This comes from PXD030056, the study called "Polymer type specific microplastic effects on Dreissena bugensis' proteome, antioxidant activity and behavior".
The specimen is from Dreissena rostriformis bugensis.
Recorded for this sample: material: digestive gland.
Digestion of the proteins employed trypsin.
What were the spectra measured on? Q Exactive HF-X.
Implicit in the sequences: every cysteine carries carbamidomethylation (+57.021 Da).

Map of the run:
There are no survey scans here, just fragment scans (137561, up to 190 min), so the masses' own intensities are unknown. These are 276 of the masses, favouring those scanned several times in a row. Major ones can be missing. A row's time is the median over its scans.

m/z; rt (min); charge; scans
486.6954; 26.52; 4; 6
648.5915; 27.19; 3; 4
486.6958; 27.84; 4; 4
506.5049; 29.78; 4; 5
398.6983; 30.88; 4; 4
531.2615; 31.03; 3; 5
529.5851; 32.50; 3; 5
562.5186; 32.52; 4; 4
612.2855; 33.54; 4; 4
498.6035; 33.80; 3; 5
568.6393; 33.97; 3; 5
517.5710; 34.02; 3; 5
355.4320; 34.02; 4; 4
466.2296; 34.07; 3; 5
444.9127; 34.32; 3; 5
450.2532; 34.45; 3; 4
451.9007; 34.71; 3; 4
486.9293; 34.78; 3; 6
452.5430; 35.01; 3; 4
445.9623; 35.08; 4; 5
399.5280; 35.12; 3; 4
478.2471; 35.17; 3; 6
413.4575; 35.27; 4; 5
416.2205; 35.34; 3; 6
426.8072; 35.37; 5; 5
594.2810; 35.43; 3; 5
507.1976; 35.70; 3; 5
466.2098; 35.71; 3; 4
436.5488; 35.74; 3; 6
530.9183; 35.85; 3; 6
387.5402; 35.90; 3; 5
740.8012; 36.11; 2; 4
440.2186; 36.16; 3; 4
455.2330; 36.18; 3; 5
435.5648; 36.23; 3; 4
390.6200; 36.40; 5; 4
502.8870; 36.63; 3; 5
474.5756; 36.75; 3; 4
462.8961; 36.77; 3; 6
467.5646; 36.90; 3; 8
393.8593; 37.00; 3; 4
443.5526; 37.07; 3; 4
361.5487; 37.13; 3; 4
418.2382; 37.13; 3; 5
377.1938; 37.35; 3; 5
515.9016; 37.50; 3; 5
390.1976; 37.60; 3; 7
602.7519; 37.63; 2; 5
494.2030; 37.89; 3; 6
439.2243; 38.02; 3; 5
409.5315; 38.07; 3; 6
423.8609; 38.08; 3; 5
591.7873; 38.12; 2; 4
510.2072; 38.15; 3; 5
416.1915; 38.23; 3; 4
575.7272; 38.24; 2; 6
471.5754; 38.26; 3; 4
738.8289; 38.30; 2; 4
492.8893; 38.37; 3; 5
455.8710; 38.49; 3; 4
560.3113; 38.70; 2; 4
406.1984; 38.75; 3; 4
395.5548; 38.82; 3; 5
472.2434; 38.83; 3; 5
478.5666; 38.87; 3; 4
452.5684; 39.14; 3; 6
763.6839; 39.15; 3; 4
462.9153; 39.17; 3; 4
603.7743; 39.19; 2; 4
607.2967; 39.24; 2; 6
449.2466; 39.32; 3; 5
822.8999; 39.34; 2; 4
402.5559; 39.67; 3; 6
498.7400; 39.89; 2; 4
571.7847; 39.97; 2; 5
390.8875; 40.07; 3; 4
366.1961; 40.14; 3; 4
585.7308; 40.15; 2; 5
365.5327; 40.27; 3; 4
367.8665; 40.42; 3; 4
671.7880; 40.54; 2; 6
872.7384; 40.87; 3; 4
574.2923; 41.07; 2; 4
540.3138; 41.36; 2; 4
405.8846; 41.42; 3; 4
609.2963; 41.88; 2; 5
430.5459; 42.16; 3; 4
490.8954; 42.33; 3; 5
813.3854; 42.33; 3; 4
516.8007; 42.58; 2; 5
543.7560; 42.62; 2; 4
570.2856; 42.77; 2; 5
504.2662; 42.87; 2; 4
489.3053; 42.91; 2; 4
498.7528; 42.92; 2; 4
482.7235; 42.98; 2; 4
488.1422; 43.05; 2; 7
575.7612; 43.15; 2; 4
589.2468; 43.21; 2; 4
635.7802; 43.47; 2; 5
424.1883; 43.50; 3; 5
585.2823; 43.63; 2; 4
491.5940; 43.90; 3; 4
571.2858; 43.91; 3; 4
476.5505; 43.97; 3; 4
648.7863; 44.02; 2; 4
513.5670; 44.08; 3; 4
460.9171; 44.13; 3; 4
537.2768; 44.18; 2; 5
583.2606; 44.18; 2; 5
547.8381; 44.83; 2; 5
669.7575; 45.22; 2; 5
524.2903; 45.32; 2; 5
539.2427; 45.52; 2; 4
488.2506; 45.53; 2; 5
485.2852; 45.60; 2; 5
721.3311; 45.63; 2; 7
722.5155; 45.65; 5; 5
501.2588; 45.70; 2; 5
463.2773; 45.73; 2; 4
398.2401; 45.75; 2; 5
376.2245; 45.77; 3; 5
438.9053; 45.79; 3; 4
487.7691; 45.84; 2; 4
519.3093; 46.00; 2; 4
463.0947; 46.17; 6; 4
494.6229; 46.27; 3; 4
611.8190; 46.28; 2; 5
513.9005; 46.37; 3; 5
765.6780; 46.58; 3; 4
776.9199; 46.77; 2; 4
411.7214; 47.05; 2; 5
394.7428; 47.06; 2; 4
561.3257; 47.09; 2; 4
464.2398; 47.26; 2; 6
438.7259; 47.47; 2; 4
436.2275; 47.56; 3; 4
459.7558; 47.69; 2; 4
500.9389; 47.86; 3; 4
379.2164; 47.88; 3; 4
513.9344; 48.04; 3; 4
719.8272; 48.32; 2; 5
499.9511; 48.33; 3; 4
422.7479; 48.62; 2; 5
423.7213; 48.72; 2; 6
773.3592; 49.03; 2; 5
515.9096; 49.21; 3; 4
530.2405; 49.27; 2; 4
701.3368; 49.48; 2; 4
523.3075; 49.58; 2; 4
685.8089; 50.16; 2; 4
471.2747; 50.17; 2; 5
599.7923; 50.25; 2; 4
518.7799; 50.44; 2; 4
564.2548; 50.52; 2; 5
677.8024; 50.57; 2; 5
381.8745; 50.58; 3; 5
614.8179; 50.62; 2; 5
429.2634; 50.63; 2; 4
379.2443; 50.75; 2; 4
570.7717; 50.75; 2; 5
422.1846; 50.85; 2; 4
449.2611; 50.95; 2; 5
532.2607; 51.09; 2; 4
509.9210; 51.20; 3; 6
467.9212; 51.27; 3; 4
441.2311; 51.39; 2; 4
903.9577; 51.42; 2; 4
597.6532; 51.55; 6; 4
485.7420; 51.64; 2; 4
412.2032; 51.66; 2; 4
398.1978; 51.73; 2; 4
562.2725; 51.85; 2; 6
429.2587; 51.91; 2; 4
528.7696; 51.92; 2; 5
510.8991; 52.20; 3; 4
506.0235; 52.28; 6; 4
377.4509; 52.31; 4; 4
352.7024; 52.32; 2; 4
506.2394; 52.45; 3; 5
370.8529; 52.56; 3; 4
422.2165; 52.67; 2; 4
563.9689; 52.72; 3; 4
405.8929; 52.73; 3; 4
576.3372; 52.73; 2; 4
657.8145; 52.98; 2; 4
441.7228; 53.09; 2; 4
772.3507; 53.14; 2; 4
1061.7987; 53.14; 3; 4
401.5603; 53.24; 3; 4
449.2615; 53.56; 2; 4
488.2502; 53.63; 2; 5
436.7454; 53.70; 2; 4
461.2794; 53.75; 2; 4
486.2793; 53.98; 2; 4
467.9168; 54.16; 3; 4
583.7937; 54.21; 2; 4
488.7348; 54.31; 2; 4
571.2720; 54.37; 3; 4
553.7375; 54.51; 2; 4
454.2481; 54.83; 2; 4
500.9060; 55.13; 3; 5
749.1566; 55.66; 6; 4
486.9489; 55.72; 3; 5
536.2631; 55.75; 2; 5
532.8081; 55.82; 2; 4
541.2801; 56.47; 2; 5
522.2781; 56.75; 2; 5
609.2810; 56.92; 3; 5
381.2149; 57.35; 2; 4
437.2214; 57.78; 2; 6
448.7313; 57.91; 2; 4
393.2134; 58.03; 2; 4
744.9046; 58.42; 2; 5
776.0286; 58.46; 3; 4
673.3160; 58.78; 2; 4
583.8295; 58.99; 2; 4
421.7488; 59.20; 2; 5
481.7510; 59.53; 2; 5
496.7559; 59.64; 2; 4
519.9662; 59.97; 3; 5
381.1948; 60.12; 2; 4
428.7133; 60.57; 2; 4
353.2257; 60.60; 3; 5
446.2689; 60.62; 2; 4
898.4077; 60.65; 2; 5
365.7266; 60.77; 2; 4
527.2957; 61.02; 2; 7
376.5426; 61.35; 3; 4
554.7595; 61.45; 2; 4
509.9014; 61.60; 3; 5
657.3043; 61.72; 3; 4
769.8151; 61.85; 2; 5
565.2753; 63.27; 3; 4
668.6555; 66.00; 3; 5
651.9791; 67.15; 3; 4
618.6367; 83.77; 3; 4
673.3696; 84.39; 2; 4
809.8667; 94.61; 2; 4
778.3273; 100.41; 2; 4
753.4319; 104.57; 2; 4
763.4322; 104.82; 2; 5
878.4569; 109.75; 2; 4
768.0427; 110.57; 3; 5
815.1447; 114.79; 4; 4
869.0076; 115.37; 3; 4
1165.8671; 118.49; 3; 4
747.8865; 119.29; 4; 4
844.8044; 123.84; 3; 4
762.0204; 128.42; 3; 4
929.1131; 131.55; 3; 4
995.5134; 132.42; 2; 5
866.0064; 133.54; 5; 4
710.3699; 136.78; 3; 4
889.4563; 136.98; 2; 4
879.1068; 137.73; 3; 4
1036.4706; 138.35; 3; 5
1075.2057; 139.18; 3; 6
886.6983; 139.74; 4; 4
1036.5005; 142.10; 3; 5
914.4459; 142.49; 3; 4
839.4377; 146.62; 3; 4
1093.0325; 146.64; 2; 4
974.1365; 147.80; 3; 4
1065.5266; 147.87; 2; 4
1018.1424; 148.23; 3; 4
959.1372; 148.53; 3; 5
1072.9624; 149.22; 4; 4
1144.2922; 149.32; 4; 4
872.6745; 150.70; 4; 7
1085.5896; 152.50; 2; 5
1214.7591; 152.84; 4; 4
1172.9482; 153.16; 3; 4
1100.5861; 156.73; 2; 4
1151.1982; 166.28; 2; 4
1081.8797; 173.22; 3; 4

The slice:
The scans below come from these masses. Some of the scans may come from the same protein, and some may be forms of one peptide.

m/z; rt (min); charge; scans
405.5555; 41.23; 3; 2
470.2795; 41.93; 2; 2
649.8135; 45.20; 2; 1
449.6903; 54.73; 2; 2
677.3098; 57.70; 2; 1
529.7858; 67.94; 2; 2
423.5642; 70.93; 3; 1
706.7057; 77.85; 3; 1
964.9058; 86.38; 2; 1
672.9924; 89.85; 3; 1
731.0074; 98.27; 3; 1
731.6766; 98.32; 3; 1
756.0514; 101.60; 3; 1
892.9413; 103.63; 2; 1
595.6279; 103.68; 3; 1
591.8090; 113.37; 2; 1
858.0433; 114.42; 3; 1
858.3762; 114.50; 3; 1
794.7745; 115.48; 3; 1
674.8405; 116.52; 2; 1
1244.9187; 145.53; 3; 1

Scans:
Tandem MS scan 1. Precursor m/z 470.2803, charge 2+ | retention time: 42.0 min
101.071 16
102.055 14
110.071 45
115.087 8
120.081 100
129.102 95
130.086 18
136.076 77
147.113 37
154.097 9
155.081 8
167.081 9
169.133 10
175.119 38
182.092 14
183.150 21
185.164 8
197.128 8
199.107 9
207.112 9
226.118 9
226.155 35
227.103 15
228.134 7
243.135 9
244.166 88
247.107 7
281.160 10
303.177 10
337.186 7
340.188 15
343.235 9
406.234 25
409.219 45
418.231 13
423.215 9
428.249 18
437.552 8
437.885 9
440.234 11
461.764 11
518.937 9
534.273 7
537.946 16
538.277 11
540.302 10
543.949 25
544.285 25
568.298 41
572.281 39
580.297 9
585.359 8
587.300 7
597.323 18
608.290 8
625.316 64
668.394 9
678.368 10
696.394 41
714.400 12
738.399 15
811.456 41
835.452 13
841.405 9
Peptide call: KPELEVPK
Match confidence: secure, 99%
From: non-specific serine/threonine protein kinase (DPMN_000993, A0A9D4MKL8, Dreissena polymorpha)
Peak labels: E immonium 102.06, y1-H2O 129.10, y1-NH3 130.09, y1 147.11, b2 226.16, y2 244.17, b3-H2O 337.19, b6-NH3 2+ 340.19, y3 343.24, y7 2+ 406.23, prec-NH3 2+ 461.76, PELEV internal 568.30, b5-NH3 580.30, y5 585.36, b5 597.32, a6 668.39, b6 696.39, y6 714.40, y7 811.46

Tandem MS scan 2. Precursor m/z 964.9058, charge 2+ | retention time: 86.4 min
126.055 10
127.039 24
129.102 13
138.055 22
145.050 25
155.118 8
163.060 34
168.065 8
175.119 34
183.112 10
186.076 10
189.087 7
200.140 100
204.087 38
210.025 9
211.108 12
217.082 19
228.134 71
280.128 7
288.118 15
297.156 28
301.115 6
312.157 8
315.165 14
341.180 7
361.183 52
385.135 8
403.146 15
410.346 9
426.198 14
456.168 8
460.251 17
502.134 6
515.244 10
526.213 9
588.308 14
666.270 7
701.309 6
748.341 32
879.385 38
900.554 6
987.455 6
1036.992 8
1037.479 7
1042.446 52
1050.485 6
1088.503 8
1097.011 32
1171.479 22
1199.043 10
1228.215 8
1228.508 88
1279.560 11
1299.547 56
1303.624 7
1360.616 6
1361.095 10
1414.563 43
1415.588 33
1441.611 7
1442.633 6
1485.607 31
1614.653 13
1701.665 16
Peptide call: NLSEADAGEYMCQVGER
Match confidence: secure, 99%
From: non-specific serine/threonine protein kinase (DPMN_000993, A0A9D4MKL8, Dreissena polymorpha)
Peak labels: y1 175.12, SE-CO internal 189.09, a2 200.14, b2-NH3 211.11, SE internal 217.08, b2 228.13, SEA internal 288.12, b3-H2O 297.16, b3 315.17, y3 361.18, SEAD internal 403.15, b4-H2O 426.20, y4 460.25, b5 515.24, y5 588.31, b7 701.31, y6 748.34, y7 879.39, y8 1042.45, y9 1171.48, y10 1228.51, y11 1299.55, y12 1414.56, y13 1485.61, y14 1614.65, y15 1701.67

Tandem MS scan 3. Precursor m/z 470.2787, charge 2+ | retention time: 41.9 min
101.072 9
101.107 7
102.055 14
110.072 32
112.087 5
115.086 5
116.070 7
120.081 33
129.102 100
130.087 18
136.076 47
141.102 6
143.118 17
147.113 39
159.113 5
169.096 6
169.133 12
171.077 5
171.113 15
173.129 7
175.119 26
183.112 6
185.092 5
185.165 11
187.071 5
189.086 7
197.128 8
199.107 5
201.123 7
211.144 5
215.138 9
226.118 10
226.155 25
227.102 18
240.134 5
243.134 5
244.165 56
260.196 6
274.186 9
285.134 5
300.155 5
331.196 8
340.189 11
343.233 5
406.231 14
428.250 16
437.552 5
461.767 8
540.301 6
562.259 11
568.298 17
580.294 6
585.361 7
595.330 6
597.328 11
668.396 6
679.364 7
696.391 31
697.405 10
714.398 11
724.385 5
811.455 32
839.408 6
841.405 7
Same precursor as scan 1 and at about the same time. The peaks in common include that scan's b6, y1, y2, y3, y5, y6, y7 and y7 2+.
Peptide call: KPELEVPK
Match confidence: secure, 99%
From: non-specific serine/threonine protein kinase (DPMN_000993, A0A9D4MKL8, Dreissena polymorpha)
Peak labels: a1 101.11, E immonium 102.06, y1-H2O 129.10, y1-NH3 130.09, y1 147.11, b2 226.16, y2 244.17, b6-NH3 2+ 340.19, y3 343.23, y7 2+ 406.23, prec-NH3 2+ 461.77, PELEV internal 568.30, b5-NH3 580.29, y5 585.36, b5 597.33, a6 668.40, b6-NH3 679.36, b6 696.39, y6 714.40, y7 811.46

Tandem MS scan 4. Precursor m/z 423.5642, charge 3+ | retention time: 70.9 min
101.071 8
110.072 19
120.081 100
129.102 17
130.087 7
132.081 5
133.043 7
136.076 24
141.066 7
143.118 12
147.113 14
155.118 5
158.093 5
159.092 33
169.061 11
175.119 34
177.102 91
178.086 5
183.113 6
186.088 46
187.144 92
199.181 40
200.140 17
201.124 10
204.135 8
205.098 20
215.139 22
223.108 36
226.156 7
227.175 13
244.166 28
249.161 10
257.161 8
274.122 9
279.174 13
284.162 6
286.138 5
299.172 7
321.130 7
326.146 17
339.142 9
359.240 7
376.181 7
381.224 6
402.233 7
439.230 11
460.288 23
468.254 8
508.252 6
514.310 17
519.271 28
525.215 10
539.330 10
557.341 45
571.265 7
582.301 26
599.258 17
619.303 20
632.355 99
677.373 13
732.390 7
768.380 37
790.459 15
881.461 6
Peptide call: STHLCIPSVVR
Match confidence: probable, 95%
From: non-specific serine/threonine protein kinase (DPMN_000993, A0A9D4MKL8, Dreissena polymorpha)
Peak labels: H immonium 110.07, C(cam) immonium 133.04, y1-NH3 158.09, y1 175.12, y2-NH3 257.16, y5 2+ 279.17, b3 326.15, b4 439.23, y4 460.29, y5-H2O 539.33, y5 557.34, a5 571.27, b5 599.26
Probable co-eluting peptide: GFANIWNSHPK, charge 3, m/z 424.22; its peaks: y1 147.11, b2 205.10, y2 244.17, y3 381.22, y4 468.25, y5 582.30, y6 768.38, y7 881.46

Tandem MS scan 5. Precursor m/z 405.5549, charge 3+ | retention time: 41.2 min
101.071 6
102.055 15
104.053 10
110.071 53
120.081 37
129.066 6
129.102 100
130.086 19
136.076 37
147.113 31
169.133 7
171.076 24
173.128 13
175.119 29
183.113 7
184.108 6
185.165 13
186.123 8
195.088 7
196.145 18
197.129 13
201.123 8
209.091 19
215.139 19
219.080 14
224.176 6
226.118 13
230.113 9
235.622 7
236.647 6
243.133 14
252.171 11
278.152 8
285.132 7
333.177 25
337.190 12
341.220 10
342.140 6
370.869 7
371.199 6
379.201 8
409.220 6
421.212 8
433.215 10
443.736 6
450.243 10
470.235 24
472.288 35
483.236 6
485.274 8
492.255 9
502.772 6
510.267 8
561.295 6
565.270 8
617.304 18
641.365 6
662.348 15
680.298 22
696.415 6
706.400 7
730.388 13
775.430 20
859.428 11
Peptide call: NKLEIFHGEK
Match confidence: secure, 99%
From: non-specific serine/threonine protein kinase (DPMN_000993, A0A9D4MKL8, Dreissena polymorpha)
Peak labels: E immonium 102.06, H immonium 110.07, F immonium 120.08, y1-H2O 129.10, y1-NH3 130.09, y1 147.11, b2-NH3 226.12, y4 2+ 235.62, y3 333.18, y7-H2O 2+ 421.21, y4 470.24, b4 485.27, y5 617.30, y6 730.39, y7 859.43

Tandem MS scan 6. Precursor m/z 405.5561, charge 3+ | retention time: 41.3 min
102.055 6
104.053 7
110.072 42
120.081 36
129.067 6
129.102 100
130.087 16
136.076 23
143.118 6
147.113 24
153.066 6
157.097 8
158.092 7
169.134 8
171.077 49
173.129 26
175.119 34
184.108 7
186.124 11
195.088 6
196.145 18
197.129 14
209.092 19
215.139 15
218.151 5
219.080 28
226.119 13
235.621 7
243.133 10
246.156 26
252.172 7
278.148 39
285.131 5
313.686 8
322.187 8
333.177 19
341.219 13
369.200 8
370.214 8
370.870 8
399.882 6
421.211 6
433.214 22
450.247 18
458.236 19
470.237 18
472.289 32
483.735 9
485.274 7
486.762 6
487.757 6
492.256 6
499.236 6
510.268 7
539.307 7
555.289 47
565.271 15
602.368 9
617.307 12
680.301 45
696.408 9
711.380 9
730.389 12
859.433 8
Same precursor as scan 5 and at about the same time. The peaks in common include scan 5's b4, y1, y3, y4, y4 2+, y5, y6 and y7.
Peptide call: NKLEIFHGEK
Match confidence: secure, 99%
From: non-specific serine/threonine protein kinase (DPMN_000993, A0A9D4MKL8, Dreissena polymorpha)
Peak labels: E immonium 102.06, H immonium 110.07, F immonium 120.08, y1-H2O 129.10, y1-NH3 130.09, y1 147.11, b2-NH3 226.12, y4 2+ 235.62, y3 333.18, prec-NH3 3+ 399.88, y7-H2O 2+ 421.21, y4 470.24, b4 485.27, y8 2+ 486.76, y5 617.31, y6 730.39, y7 859.43

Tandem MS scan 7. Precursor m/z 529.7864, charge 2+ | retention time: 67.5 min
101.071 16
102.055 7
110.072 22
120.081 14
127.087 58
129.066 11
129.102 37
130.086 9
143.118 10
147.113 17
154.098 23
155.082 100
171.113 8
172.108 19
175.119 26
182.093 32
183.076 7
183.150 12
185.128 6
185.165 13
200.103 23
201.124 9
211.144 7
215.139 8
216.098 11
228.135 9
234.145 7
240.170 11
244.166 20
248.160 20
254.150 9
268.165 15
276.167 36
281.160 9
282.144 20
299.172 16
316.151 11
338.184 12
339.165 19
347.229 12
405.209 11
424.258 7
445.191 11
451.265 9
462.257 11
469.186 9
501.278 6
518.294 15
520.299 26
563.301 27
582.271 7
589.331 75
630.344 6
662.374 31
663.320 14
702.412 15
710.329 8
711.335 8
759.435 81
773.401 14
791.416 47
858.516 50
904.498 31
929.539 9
Peptide call: GPLEVTDVTK
Match confidence: probable, 90%
From: non-specific serine/threonine protein kinase (DPMN_000993, A0A9D4MKL8, Dreissena polymorpha)
Peak labels: E immonium 102.06, a2 127.09, y1-H2O 129.10, y1-NH3 130.09, y1 147.11, b2 155.08, a3 240.17, y2 248.16, b3 268.17, VTD internal 316.15, y3 347.23, EVTD internal 445.19, y4 462.26, y9 2+ 501.28, y5 563.30, y6 662.37, y7-H2O 773.40, y7 791.42, y8 904.50

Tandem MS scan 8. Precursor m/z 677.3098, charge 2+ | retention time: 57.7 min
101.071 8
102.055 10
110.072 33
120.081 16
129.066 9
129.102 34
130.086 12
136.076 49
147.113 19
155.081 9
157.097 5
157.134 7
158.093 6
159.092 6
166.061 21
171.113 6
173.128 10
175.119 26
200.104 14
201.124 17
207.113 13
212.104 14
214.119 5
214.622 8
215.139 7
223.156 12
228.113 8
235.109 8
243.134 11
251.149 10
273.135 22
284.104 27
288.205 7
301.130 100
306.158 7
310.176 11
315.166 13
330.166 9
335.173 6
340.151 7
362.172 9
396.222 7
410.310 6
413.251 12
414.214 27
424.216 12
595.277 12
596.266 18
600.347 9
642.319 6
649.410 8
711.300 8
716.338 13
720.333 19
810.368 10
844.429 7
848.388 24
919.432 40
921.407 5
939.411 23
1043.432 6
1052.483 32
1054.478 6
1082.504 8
Peptide call: YHIEVDGDNYK selected as M+1
Match confidence: secure, 99%
From: non-specific serine/threonine protein kinase (DPMN_000993, A0A9D4MKL8, Dreissena polymorpha)
Peak labels: E immonium 102.06, H immonium 110.07, y1-H2O 129.10, y1-NH3 130.09, Y immonium 136.08, y1 147.11, IE-CO internal 215.14, HI-CO internal 223.16, IE internal 243.13, HI internal 251.15, a2 273.14, b2 301.13, y2 310.18, b3 414.21, y3 424.22, y10 2+ 595.28, y5 596.27, b5 642.32, y6 711.30, y7 810.37, y8-H2O 921.41, y8 939.41, b9 1043.43, y9 1052.48

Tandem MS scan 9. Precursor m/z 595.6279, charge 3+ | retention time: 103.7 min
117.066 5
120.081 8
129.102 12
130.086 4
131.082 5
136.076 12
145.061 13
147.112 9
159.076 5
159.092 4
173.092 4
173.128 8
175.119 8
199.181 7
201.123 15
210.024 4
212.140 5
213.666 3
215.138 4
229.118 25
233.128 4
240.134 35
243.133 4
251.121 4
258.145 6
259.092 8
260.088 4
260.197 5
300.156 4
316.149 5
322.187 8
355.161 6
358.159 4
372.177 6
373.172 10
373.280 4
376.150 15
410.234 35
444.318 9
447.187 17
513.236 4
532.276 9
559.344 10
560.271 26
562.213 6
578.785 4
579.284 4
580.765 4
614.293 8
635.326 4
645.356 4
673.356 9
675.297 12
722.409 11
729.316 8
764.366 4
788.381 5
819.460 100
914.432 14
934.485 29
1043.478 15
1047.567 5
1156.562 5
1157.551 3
Peptide call: GTVEELIEGKDYEFR
Match confidence: secure, 99%
From: non-specific serine/threonine protein kinase (DPMN_000993, A0A9D4MKL8, Dreissena polymorpha)
Peak labels: F immonium 120.08, a2 131.08, Y immonium 136.08, b2 159.08, y1 175.12, b3-H2O 240.13, b3 258.15, IEG internal 300.16, y2 322.19, VEE internal 358.16, EEL internal 372.18, y8-H2O 2+ 513.24, y9 2+ 578.79, y9 2+ M+1 579.28, y4 614.29, y10 2+ 635.33, y5 729.32, y12 2+ 764.37, y7 914.43, y8 1043.48, y9 1156.56

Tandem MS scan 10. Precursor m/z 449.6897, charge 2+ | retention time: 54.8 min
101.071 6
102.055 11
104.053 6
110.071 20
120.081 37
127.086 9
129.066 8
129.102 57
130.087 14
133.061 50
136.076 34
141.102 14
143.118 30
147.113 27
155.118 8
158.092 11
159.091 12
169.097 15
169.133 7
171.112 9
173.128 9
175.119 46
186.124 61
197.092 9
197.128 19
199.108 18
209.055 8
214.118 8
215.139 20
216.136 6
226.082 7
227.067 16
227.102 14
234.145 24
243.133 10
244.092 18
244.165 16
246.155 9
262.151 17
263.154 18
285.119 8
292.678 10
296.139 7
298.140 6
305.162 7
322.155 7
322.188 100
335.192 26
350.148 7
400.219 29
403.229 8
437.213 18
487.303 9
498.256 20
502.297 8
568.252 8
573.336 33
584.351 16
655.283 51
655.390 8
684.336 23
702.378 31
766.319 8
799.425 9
Peptide call: DQSMDFR
Match confidence: probable, 90%
From: non-specific serine/threonine protein kinase (DPMN_000993, A0A9D4MKL8, Dreissena polymorpha)
Peak labels: Q immonium 101.07, M immonium 104.05, F immonium 120.08, y1-NH3 158.09, y1 175.12, b2-H2O 226.08, b2-NH3 227.07, b2 244.09, y2-NH3 305.16, y2 322.19, y3 437.21, y4 568.25, y5 655.28, y6-NH3 766.32

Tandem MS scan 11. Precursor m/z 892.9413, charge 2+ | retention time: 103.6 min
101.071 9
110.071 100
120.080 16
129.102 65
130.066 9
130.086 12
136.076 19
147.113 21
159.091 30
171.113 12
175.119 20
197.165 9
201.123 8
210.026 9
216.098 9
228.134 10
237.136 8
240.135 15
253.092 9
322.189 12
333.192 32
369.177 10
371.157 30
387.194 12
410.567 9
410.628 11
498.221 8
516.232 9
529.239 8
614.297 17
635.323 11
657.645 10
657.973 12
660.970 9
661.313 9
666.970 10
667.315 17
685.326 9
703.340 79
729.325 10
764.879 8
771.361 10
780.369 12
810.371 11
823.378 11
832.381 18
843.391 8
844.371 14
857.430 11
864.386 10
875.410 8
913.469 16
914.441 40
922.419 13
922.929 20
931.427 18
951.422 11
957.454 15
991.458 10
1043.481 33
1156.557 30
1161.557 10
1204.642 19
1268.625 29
Same neutral mass as scan 9, in a different charge state and at about the same time. Recurring here: that scan's y1, y2, y4, y5, y7, y8, y9 and y10 2+.
Peptide call: GTVEELIEGKDYEFR
Match confidence: secure, 99%
From: non-specific serine/threonine protein kinase (DPMN_000993, A0A9D4MKL8, Dreissena polymorpha)
Peak labels: F immonium 120.08, Y immonium 136.08, y1 175.12, b3-H2O 240.14, y2 322.19, b4-H2O 369.18, b4 387.19, b5-H2O 498.22, b5 516.23, y4 614.30, y10 2+ 635.32, y5 729.33, y6 857.43, y7 914.44, y8 1043.48, y9 1156.56

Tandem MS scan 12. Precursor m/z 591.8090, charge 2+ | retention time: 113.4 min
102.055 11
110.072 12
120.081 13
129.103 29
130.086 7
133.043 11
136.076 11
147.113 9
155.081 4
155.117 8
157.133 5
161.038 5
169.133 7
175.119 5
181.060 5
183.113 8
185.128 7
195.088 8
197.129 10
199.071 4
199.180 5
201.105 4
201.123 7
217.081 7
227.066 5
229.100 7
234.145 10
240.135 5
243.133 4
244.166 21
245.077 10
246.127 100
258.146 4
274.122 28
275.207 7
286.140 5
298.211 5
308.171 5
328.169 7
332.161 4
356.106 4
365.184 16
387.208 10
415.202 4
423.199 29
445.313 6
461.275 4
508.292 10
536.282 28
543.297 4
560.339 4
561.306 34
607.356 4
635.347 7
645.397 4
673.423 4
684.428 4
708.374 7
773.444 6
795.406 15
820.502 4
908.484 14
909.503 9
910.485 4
Peptide call: CLLSFPVMSK selected as M+1
Match confidence: secure, 99%
From: non-specific serine/threonine protein kinase (DPMN_000993, A0A9D4MKL8, Dreissena polymorpha)
Peak labels: F immonium 120.08, y1-H2O 129.10, y1-NH3 130.09, a1 133.04, y1 147.11, PV-CO internal 169.13, LS-H2O internal 183.11, PV internal 197.13, LS internal 201.12, y2 234.15, a2 246.13, b2 274.12, PVM internal 328.17, SFP internal 332.16, y3 365.18, b3 387.21, PVMS internal 415.20, LLSF internal 461.28, y5-H2O 543.30, y5 561.31, y6 708.37, y7 795.41, y8 908.48

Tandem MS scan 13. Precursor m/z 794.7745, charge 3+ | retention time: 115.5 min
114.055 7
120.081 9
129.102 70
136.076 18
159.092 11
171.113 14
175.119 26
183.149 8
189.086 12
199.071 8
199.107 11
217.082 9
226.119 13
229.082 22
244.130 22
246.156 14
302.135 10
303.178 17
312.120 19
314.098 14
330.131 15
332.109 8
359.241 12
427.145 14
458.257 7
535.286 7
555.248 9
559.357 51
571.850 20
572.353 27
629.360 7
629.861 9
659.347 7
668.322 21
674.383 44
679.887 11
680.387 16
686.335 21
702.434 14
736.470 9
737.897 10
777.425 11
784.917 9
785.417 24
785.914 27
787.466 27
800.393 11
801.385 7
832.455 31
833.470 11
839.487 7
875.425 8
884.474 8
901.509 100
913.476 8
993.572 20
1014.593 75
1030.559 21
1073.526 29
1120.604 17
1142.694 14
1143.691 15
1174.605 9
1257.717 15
Peptide call: AGEPLKLNLGITGSPTPTVTWTK selected as M+1
Match confidence: uncertain, 60%
Alternative assignments: anything else [uncertain, 40%]
From: non-specific serine/threonine protein kinase (DPMN_000993, A0A9D4MKL8, Dreissena polymorpha), if the peptide is right
Peak labels: y1-H2O 129.10, W immonium 159.09, y4 535.29, y7 832.46, b10 993.57, y9 1030.56, y11 1174.61

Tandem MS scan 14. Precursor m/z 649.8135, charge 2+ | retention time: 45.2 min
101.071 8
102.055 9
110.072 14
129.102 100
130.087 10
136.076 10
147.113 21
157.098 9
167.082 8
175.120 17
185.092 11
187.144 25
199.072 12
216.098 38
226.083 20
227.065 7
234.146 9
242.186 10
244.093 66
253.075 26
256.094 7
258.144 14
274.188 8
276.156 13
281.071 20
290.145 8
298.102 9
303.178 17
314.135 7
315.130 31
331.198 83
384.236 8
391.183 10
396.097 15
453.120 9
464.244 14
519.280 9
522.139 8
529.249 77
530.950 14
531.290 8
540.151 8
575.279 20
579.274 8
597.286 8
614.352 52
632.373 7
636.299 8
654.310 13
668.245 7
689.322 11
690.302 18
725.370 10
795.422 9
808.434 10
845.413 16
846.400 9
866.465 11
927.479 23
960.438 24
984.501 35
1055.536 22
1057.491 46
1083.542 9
Peptide call: NEAGPSEPSVPSK
Match confidence: secure, 99%
From: non-specific serine/threonine protein kinase (DPMN_000993, A0A9D4MKL8, Dreissena polymorpha)
Peak labels: E immonium 102.06, y1-H2O 129.10, y1-NH3 130.09, y1 147.11, a2 216.10, b2-H2O 226.08, b2-NH3 227.07, y2 234.15, b2 244.09, b3-NH3 298.10, PSE internal 314.14, b3 315.13, y3 331.20, y9 2+ 464.24, PSEPSV internal 597.29, y6 614.35, y9 927.48, y10 984.50, y11 1055.54

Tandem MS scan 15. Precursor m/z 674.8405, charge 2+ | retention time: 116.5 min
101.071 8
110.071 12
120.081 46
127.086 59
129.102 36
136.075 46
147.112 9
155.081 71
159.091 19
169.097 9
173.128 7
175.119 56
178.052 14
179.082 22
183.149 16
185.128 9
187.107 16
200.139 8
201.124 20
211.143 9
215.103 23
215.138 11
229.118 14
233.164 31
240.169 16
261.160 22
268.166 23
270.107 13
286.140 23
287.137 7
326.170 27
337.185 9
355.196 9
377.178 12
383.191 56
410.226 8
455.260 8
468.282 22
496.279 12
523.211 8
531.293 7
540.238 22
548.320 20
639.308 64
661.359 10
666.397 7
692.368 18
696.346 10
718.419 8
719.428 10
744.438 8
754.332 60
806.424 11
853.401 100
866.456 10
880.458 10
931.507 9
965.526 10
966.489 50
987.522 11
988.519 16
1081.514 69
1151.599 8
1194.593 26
Peptide call: GPLDIVDVYSDR
Match confidence: secure, 99%
From: non-specific serine/threonine protein kinase (DPMN_000993, A0A9D4MKL8, Dreissena polymorpha)
Peak labels: a2 127.09, Y immonium 136.08, b2 155.08, y1 175.12, PL-CO internal 183.15, LD-CO internal 201.12, PL internal 211.14, LD internal 229.12, a3 240.17, b3 268.17, PLD internal 326.17, a4 355.20, y3 377.18, b4 383.19, a5 468.28, b5 496.28, y4-NH3 523.21, y4 540.24, y5 639.31, b7-H2O 692.37, y6 754.33, y7 853.40, y8 966.49, y9 1081.51, y10 1194.59
Probable co-eluting peptide: VDALAQSADWVELDKFSK, charge 3, m/z 674.68; its peaks: y1 147.11, b2 215.10, b3 286.14, y7 866.46, y8 965.53, y9 1151.60

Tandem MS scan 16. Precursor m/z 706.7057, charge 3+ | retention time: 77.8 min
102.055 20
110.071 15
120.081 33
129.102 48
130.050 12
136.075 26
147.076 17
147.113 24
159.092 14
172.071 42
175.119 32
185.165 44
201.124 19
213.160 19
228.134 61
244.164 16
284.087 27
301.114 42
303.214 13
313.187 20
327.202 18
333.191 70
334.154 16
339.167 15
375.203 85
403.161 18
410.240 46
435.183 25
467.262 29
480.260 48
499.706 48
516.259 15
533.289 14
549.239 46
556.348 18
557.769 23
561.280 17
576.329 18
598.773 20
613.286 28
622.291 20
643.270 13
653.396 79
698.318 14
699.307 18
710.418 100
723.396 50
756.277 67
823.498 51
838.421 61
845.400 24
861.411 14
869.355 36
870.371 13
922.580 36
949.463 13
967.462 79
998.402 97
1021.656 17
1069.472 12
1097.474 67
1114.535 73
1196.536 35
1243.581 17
Peptide call: HGEDSTEIEVVVLGPPSKPK
Match confidence: secure, 99%
From: non-specific serine/threonine protein kinase (DPMN_000993, A0A9D4MKL8, Dreissena polymorpha)
Peak labels: E immonium 102.06, H immonium 110.07, y1-H2O 129.10, y1 147.11, y2 244.16, PSK internal 313.19, y6 2+ 327.20, GPPS internal 339.17, PPSK internal 410.24, b8 2+ 435.18, b9 2+ 499.71, b10 2+ 549.24, y5 556.35, b11 2+ 598.77, y6 653.40, y7 710.42, b7 756.28, y8 823.50, b8 869.36, y9 922.58, b9 998.40, a10 1069.47, b10 1097.47, b11 1196.54

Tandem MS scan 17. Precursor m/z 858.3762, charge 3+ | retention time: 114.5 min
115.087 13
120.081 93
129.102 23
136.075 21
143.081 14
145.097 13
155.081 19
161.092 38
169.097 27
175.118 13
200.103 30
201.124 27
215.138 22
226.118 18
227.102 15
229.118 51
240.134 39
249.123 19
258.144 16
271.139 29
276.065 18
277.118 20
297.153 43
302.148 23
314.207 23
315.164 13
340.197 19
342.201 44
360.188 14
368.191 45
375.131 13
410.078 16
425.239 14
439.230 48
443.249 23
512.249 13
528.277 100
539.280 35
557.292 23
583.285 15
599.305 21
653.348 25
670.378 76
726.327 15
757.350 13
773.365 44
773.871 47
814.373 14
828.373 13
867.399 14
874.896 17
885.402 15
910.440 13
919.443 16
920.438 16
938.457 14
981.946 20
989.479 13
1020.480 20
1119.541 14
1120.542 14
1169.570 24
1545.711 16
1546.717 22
Peptide call: ATFECDVSDPEAEVTWWRDEK selected as M+3
Match confidence: uncertain, 60%
Alternative assignments: anything else [uncertain, 40%]
From: non-specific serine/threonine protein kinase (DPMN_000993, A0A9D4MKL8, Dreissena polymorpha), if the peptide is right
Peak labels: F immonium 120.08, y1-H2O 129.10, a2 145.10, b2-H2O 155.08, y2-H2O 258.14, b3-H2O 302.15, y12 2+ 773.37, y12 2+ M+1 773.87, y6 919.44, y7 1020.48, y8 1119.54, y8 M+1 1120.54, y12 1545.71, y12 M+1 1546.72

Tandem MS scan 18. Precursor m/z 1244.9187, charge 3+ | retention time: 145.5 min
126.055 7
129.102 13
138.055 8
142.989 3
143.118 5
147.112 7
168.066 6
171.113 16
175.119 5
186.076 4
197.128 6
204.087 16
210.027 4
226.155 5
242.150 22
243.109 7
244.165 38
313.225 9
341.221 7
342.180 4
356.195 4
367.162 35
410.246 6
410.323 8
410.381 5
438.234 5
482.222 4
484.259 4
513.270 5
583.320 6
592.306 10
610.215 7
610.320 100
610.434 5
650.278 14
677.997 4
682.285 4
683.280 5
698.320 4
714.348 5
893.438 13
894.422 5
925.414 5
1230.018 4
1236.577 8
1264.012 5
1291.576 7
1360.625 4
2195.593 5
Peptide call: VAAVNQMGQSDWLEADGEILAKDPWDPADPPGDPK
Match confidence: probable, 90%
From: non-specific serine/threonine protein kinase (DPMN_000993, A0A9D4MKL8, Dreissena polymorpha)
Peak labels: y1-H2O 129.10, a2 143.12, y1 147.11, b2 171.11, y2-H2O 226.16, b3 242.15, NQ internal 243.11, y2 244.17, a4 313.23, b4 341.22, VNQ internal 342.18, AAVN internal 356.20, DPPG internal 367.16, b5-NH3 438.23, y5 513.27, b6 583.32, y6-H2O 592.31, y6 610.32, PWDPAD internal 682.29, y9 893.44

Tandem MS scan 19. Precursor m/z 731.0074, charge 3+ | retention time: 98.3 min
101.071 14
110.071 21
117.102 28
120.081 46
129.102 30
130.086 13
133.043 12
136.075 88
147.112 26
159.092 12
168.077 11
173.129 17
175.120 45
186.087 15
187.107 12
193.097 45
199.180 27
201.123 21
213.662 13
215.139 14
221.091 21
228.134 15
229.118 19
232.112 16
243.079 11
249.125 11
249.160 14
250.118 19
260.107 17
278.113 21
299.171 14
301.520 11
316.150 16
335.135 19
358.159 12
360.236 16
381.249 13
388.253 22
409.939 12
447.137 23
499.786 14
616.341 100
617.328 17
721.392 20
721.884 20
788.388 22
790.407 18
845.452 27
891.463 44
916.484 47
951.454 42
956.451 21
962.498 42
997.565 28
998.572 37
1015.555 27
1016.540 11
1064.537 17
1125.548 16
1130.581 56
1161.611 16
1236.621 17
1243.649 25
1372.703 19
Peptide call: VCDTDDIEIDVADLQEGKR
Match confidence: secure, 99%
From: non-specific serine/threonine protein kinase (DPMN_000993, A0A9D4MKL8, Dreissena polymorpha)
Peak labels: Q immonium 101.07, C(cam) immonium 133.04, y1 175.12, a2 232.11, b2 260.11, DIE internal 358.16, y3 360.24, DTDD internal 447.14, y7 845.45, y8 916.48, y9 1015.56, y10 1130.58, y12 1372.70

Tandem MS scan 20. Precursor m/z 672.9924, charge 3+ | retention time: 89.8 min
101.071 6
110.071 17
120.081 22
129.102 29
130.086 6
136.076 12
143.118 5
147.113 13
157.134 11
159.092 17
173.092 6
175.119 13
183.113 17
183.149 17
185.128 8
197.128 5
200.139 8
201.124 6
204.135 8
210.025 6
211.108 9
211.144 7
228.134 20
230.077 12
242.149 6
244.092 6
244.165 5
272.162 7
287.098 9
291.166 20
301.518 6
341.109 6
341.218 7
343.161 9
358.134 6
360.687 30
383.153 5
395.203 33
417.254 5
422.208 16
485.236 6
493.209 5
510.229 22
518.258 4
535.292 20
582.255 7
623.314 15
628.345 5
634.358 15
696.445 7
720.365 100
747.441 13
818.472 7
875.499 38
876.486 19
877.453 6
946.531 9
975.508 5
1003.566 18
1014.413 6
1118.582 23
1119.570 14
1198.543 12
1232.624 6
Peptide call: LAWKEPEDDGGVPIDGYR
Match confidence: secure, 99%
From: non-specific serine/threonine protein kinase (DPMN_000993, A0A9D4MKL8, Dreissena polymorpha)
Peak labels: Y immonium 136.08, a2 157.13, W immonium 159.09, y1 175.12, b2 185.13, DGG internal 230.08, y6 2+ 360.69, y3 395.20, b8 2+ 485.24, y4-NH3 493.21, y4 510.23, y5 623.31, b5 628.35, y6 720.37, b11 1198.54
Probable co-eluting peptide: LNDGAGAIVLMSGK, charge 2, m/z 673.36; its peaks: y1 147.11, y2 204.14, b2 228.13, y3 291.17, b3 343.16, y4 422.21, y5 535.29, y6 634.36, y7 747.44, y9 875.50, y10 946.53, y11 1003.57, y12 1118.58, y13 1232.62

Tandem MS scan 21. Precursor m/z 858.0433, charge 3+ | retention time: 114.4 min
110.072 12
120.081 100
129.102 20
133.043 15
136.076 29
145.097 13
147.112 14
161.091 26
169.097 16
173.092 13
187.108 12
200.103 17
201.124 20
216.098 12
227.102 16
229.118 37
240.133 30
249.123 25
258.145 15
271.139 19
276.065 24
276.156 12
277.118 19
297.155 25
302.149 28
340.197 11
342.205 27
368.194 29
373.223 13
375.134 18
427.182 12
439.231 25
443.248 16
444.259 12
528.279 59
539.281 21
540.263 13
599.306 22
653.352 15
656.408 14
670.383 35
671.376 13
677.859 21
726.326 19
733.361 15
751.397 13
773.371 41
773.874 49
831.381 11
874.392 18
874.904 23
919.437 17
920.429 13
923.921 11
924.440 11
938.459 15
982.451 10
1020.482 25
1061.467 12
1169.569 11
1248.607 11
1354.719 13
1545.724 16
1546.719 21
Peptide call: ATFECDVSDPEAEVTWWRDEK selected as M+2
Match confidence: secure, 99%
From: non-specific serine/threonine protein kinase (DPMN_000993, A0A9D4MKL8, Dreissena polymorpha)
Peak labels: F immonium 120.08, y1-H2O 129.10, C(cam) immonium 133.04, a2 145.10, y1 147.11, b2 173.09, y2-H2O 258.15, y2 276.16, b3-H2O 302.15, CDV internal 375.13, PEAE internal 427.18, y5 733.36, y12 2+ 773.37, y12 2+ M+1 773.87, y14 2+ 874.39, y6 919.44, y15 2+ 923.92, y7 1020.48, y17 2+ 1061.47, y9 1248.61, y12 1545.72, y12 M+1 1546.72

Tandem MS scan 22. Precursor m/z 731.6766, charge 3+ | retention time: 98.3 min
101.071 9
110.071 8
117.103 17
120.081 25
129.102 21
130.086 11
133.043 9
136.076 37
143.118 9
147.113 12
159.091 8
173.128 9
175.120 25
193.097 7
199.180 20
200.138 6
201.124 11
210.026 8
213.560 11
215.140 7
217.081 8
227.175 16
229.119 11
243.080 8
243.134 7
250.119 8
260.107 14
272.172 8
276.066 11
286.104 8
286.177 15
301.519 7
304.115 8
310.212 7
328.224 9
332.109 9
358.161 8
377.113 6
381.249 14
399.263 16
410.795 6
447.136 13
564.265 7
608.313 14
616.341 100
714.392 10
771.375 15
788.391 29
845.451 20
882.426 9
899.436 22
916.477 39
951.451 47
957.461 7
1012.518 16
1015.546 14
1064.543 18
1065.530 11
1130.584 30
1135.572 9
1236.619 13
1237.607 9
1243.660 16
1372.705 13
Peptide call: VCDTDDIEIDVADLQEGKR selected as M+2
Match confidence: probable, 90%
From: non-specific serine/threonine protein kinase (DPMN_000993, A0A9D4MKL8, Dreissena polymorpha)
Peak labels: Q immonium 101.07, C(cam) immonium 133.04, y1 175.12, b2 260.11, y7 845.45, y8 916.48, y17-H2O 2+ 957.46, y9 1015.55, y10 1130.58, y11 1243.66, y12 1372.71

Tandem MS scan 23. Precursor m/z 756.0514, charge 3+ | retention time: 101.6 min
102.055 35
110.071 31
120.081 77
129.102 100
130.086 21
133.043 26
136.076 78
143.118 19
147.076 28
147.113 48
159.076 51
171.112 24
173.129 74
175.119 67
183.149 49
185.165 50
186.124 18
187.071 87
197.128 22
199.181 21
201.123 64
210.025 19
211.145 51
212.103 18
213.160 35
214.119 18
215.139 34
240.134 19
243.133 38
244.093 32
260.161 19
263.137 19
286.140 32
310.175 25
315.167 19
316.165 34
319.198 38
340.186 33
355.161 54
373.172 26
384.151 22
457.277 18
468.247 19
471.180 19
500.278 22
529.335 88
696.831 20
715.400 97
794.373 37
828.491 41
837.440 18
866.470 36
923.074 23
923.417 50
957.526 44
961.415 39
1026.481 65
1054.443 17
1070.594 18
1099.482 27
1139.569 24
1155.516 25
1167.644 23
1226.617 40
Peptide call: VIAESPNGDSEPLELGEPITAK
Match confidence: probable, 90%
From: non-specific serine/threonine protein kinase (DPMN_000993, A0A9D4MKL8, Dreissena polymorpha)
Peak labels: E immonium 102.06, y1-H2O 129.10, y1-NH3 130.09, y1 147.11, a2 185.17, y2-NH3 201.12, b2 213.16, y3 319.20, EPL internal 340.19, PNGD internal 384.15, PNGDS internal 471.18, b5 500.28, y5 529.34, y7 715.40, y8 828.49, y9 957.53, b11 1099.48

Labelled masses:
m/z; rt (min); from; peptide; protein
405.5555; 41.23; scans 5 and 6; NKLEIFHGEK; non-specific serine/threonine protein kinase (A0A9D4MKL8)
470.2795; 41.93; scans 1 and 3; KPELEVPK; non-specific serine/threonine protein kinase (A0A9D4MKL8)
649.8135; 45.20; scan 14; NEAGPSEPSVPSK; non-specific serine/threonine protein kinase (A0A9D4MKL8)
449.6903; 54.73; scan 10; DQSMDFR; non-specific serine/threonine protein kinase (A0A9D4MKL8)
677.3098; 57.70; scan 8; YHIEVDGDNYK selected as M+1; non-specific serine/threonine protein kinase (A0A9D4MKL8)
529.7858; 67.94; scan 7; GPLEVTDVTK; non-specific serine/threonine protein kinase (A0A9D4MKL8)
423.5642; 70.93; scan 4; STHLCIPSVVR; non-specific serine/threonine protein kinase (A0A9D4MKL8)
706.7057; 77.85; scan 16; HGEDSTEIEVVVLGPPSKPK; non-specific serine/threonine protein kinase (A0A9D4MKL8)
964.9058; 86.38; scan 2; NLSEADAGEYMCQVGER; non-specific serine/threonine protein kinase (A0A9D4MKL8)
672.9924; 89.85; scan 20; LAWKEPEDDGGVPIDGYR; non-specific serine/threonine protein kinase (A0A9D4MKL8)
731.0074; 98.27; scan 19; VCDTDDIEIDVADLQEGKR; non-specific serine/threonine protein kinase (A0A9D4MKL8)
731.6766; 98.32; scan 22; VCDTDDIEIDVADLQEGKR selected as M+2; non-specific serine/threonine protein kinase (A0A9D4MKL8)
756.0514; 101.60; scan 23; VIAESPNGDSEPLELGEPITAK; non-specific serine/threonine protein kinase (A0A9D4MKL8)
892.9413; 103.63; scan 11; GTVEELIEGKDYEFR; non-specific serine/threonine protein kinase (A0A9D4MKL8)
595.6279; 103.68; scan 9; GTVEELIEGKDYEFR; non-specific serine/threonine protein kinase (A0A9D4MKL8)
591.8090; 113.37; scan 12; CLLSFPVMSK selected as M+1; non-specific serine/threonine protein kinase (A0A9D4MKL8)
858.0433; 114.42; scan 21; ATFECDVSDPEAEVTWWRDEK selected as M+2; non-specific serine/threonine protein kinase (A0A9D4MKL8)
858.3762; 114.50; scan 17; ATFECDVSDPEAEVTWWRDEK selected as M+3 (uncertain); non-specific serine/threonine protein kinase (A0A9D4MKL8), if the peptide is right
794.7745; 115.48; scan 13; AGEPLKLNLGITGSPTPTVTWTK selected as M+1 (uncertain); non-specific serine/threonine protein kinase (A0A9D4MKL8), if the peptide is right
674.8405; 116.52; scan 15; GPLDIVDVYSDR; non-specific serine/threonine protein kinase (A0A9D4MKL8)
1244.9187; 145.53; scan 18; VAAVNQMGQSDWLEADGEILAKDPWDPADPPGDPK; non-specific serine/threonine protein kinase (A0A9D4MKL8)

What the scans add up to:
- Scans 1, 2, 3, 4, 5, 6, 7, 8, 9, 10, 11, 12, 14, 15, 16, 18, 19, 20, 21, 22 and 23: 17 peptides of non-specific serine/threonine protein kinase (DPMN_000993, A0A9D4MKL8, Dreissena polymorpha). These scans cover residues 206-212, 373-393, 487-496, 541-561, 681-697, 767-777, 811-822, 855-873, 878-912, 964-978, 1091-1120, 1125-1142, 1161-1168, 1179-1200 and 1284-1296 of its 2639 residues. Scans 13 and 17 may belong here too.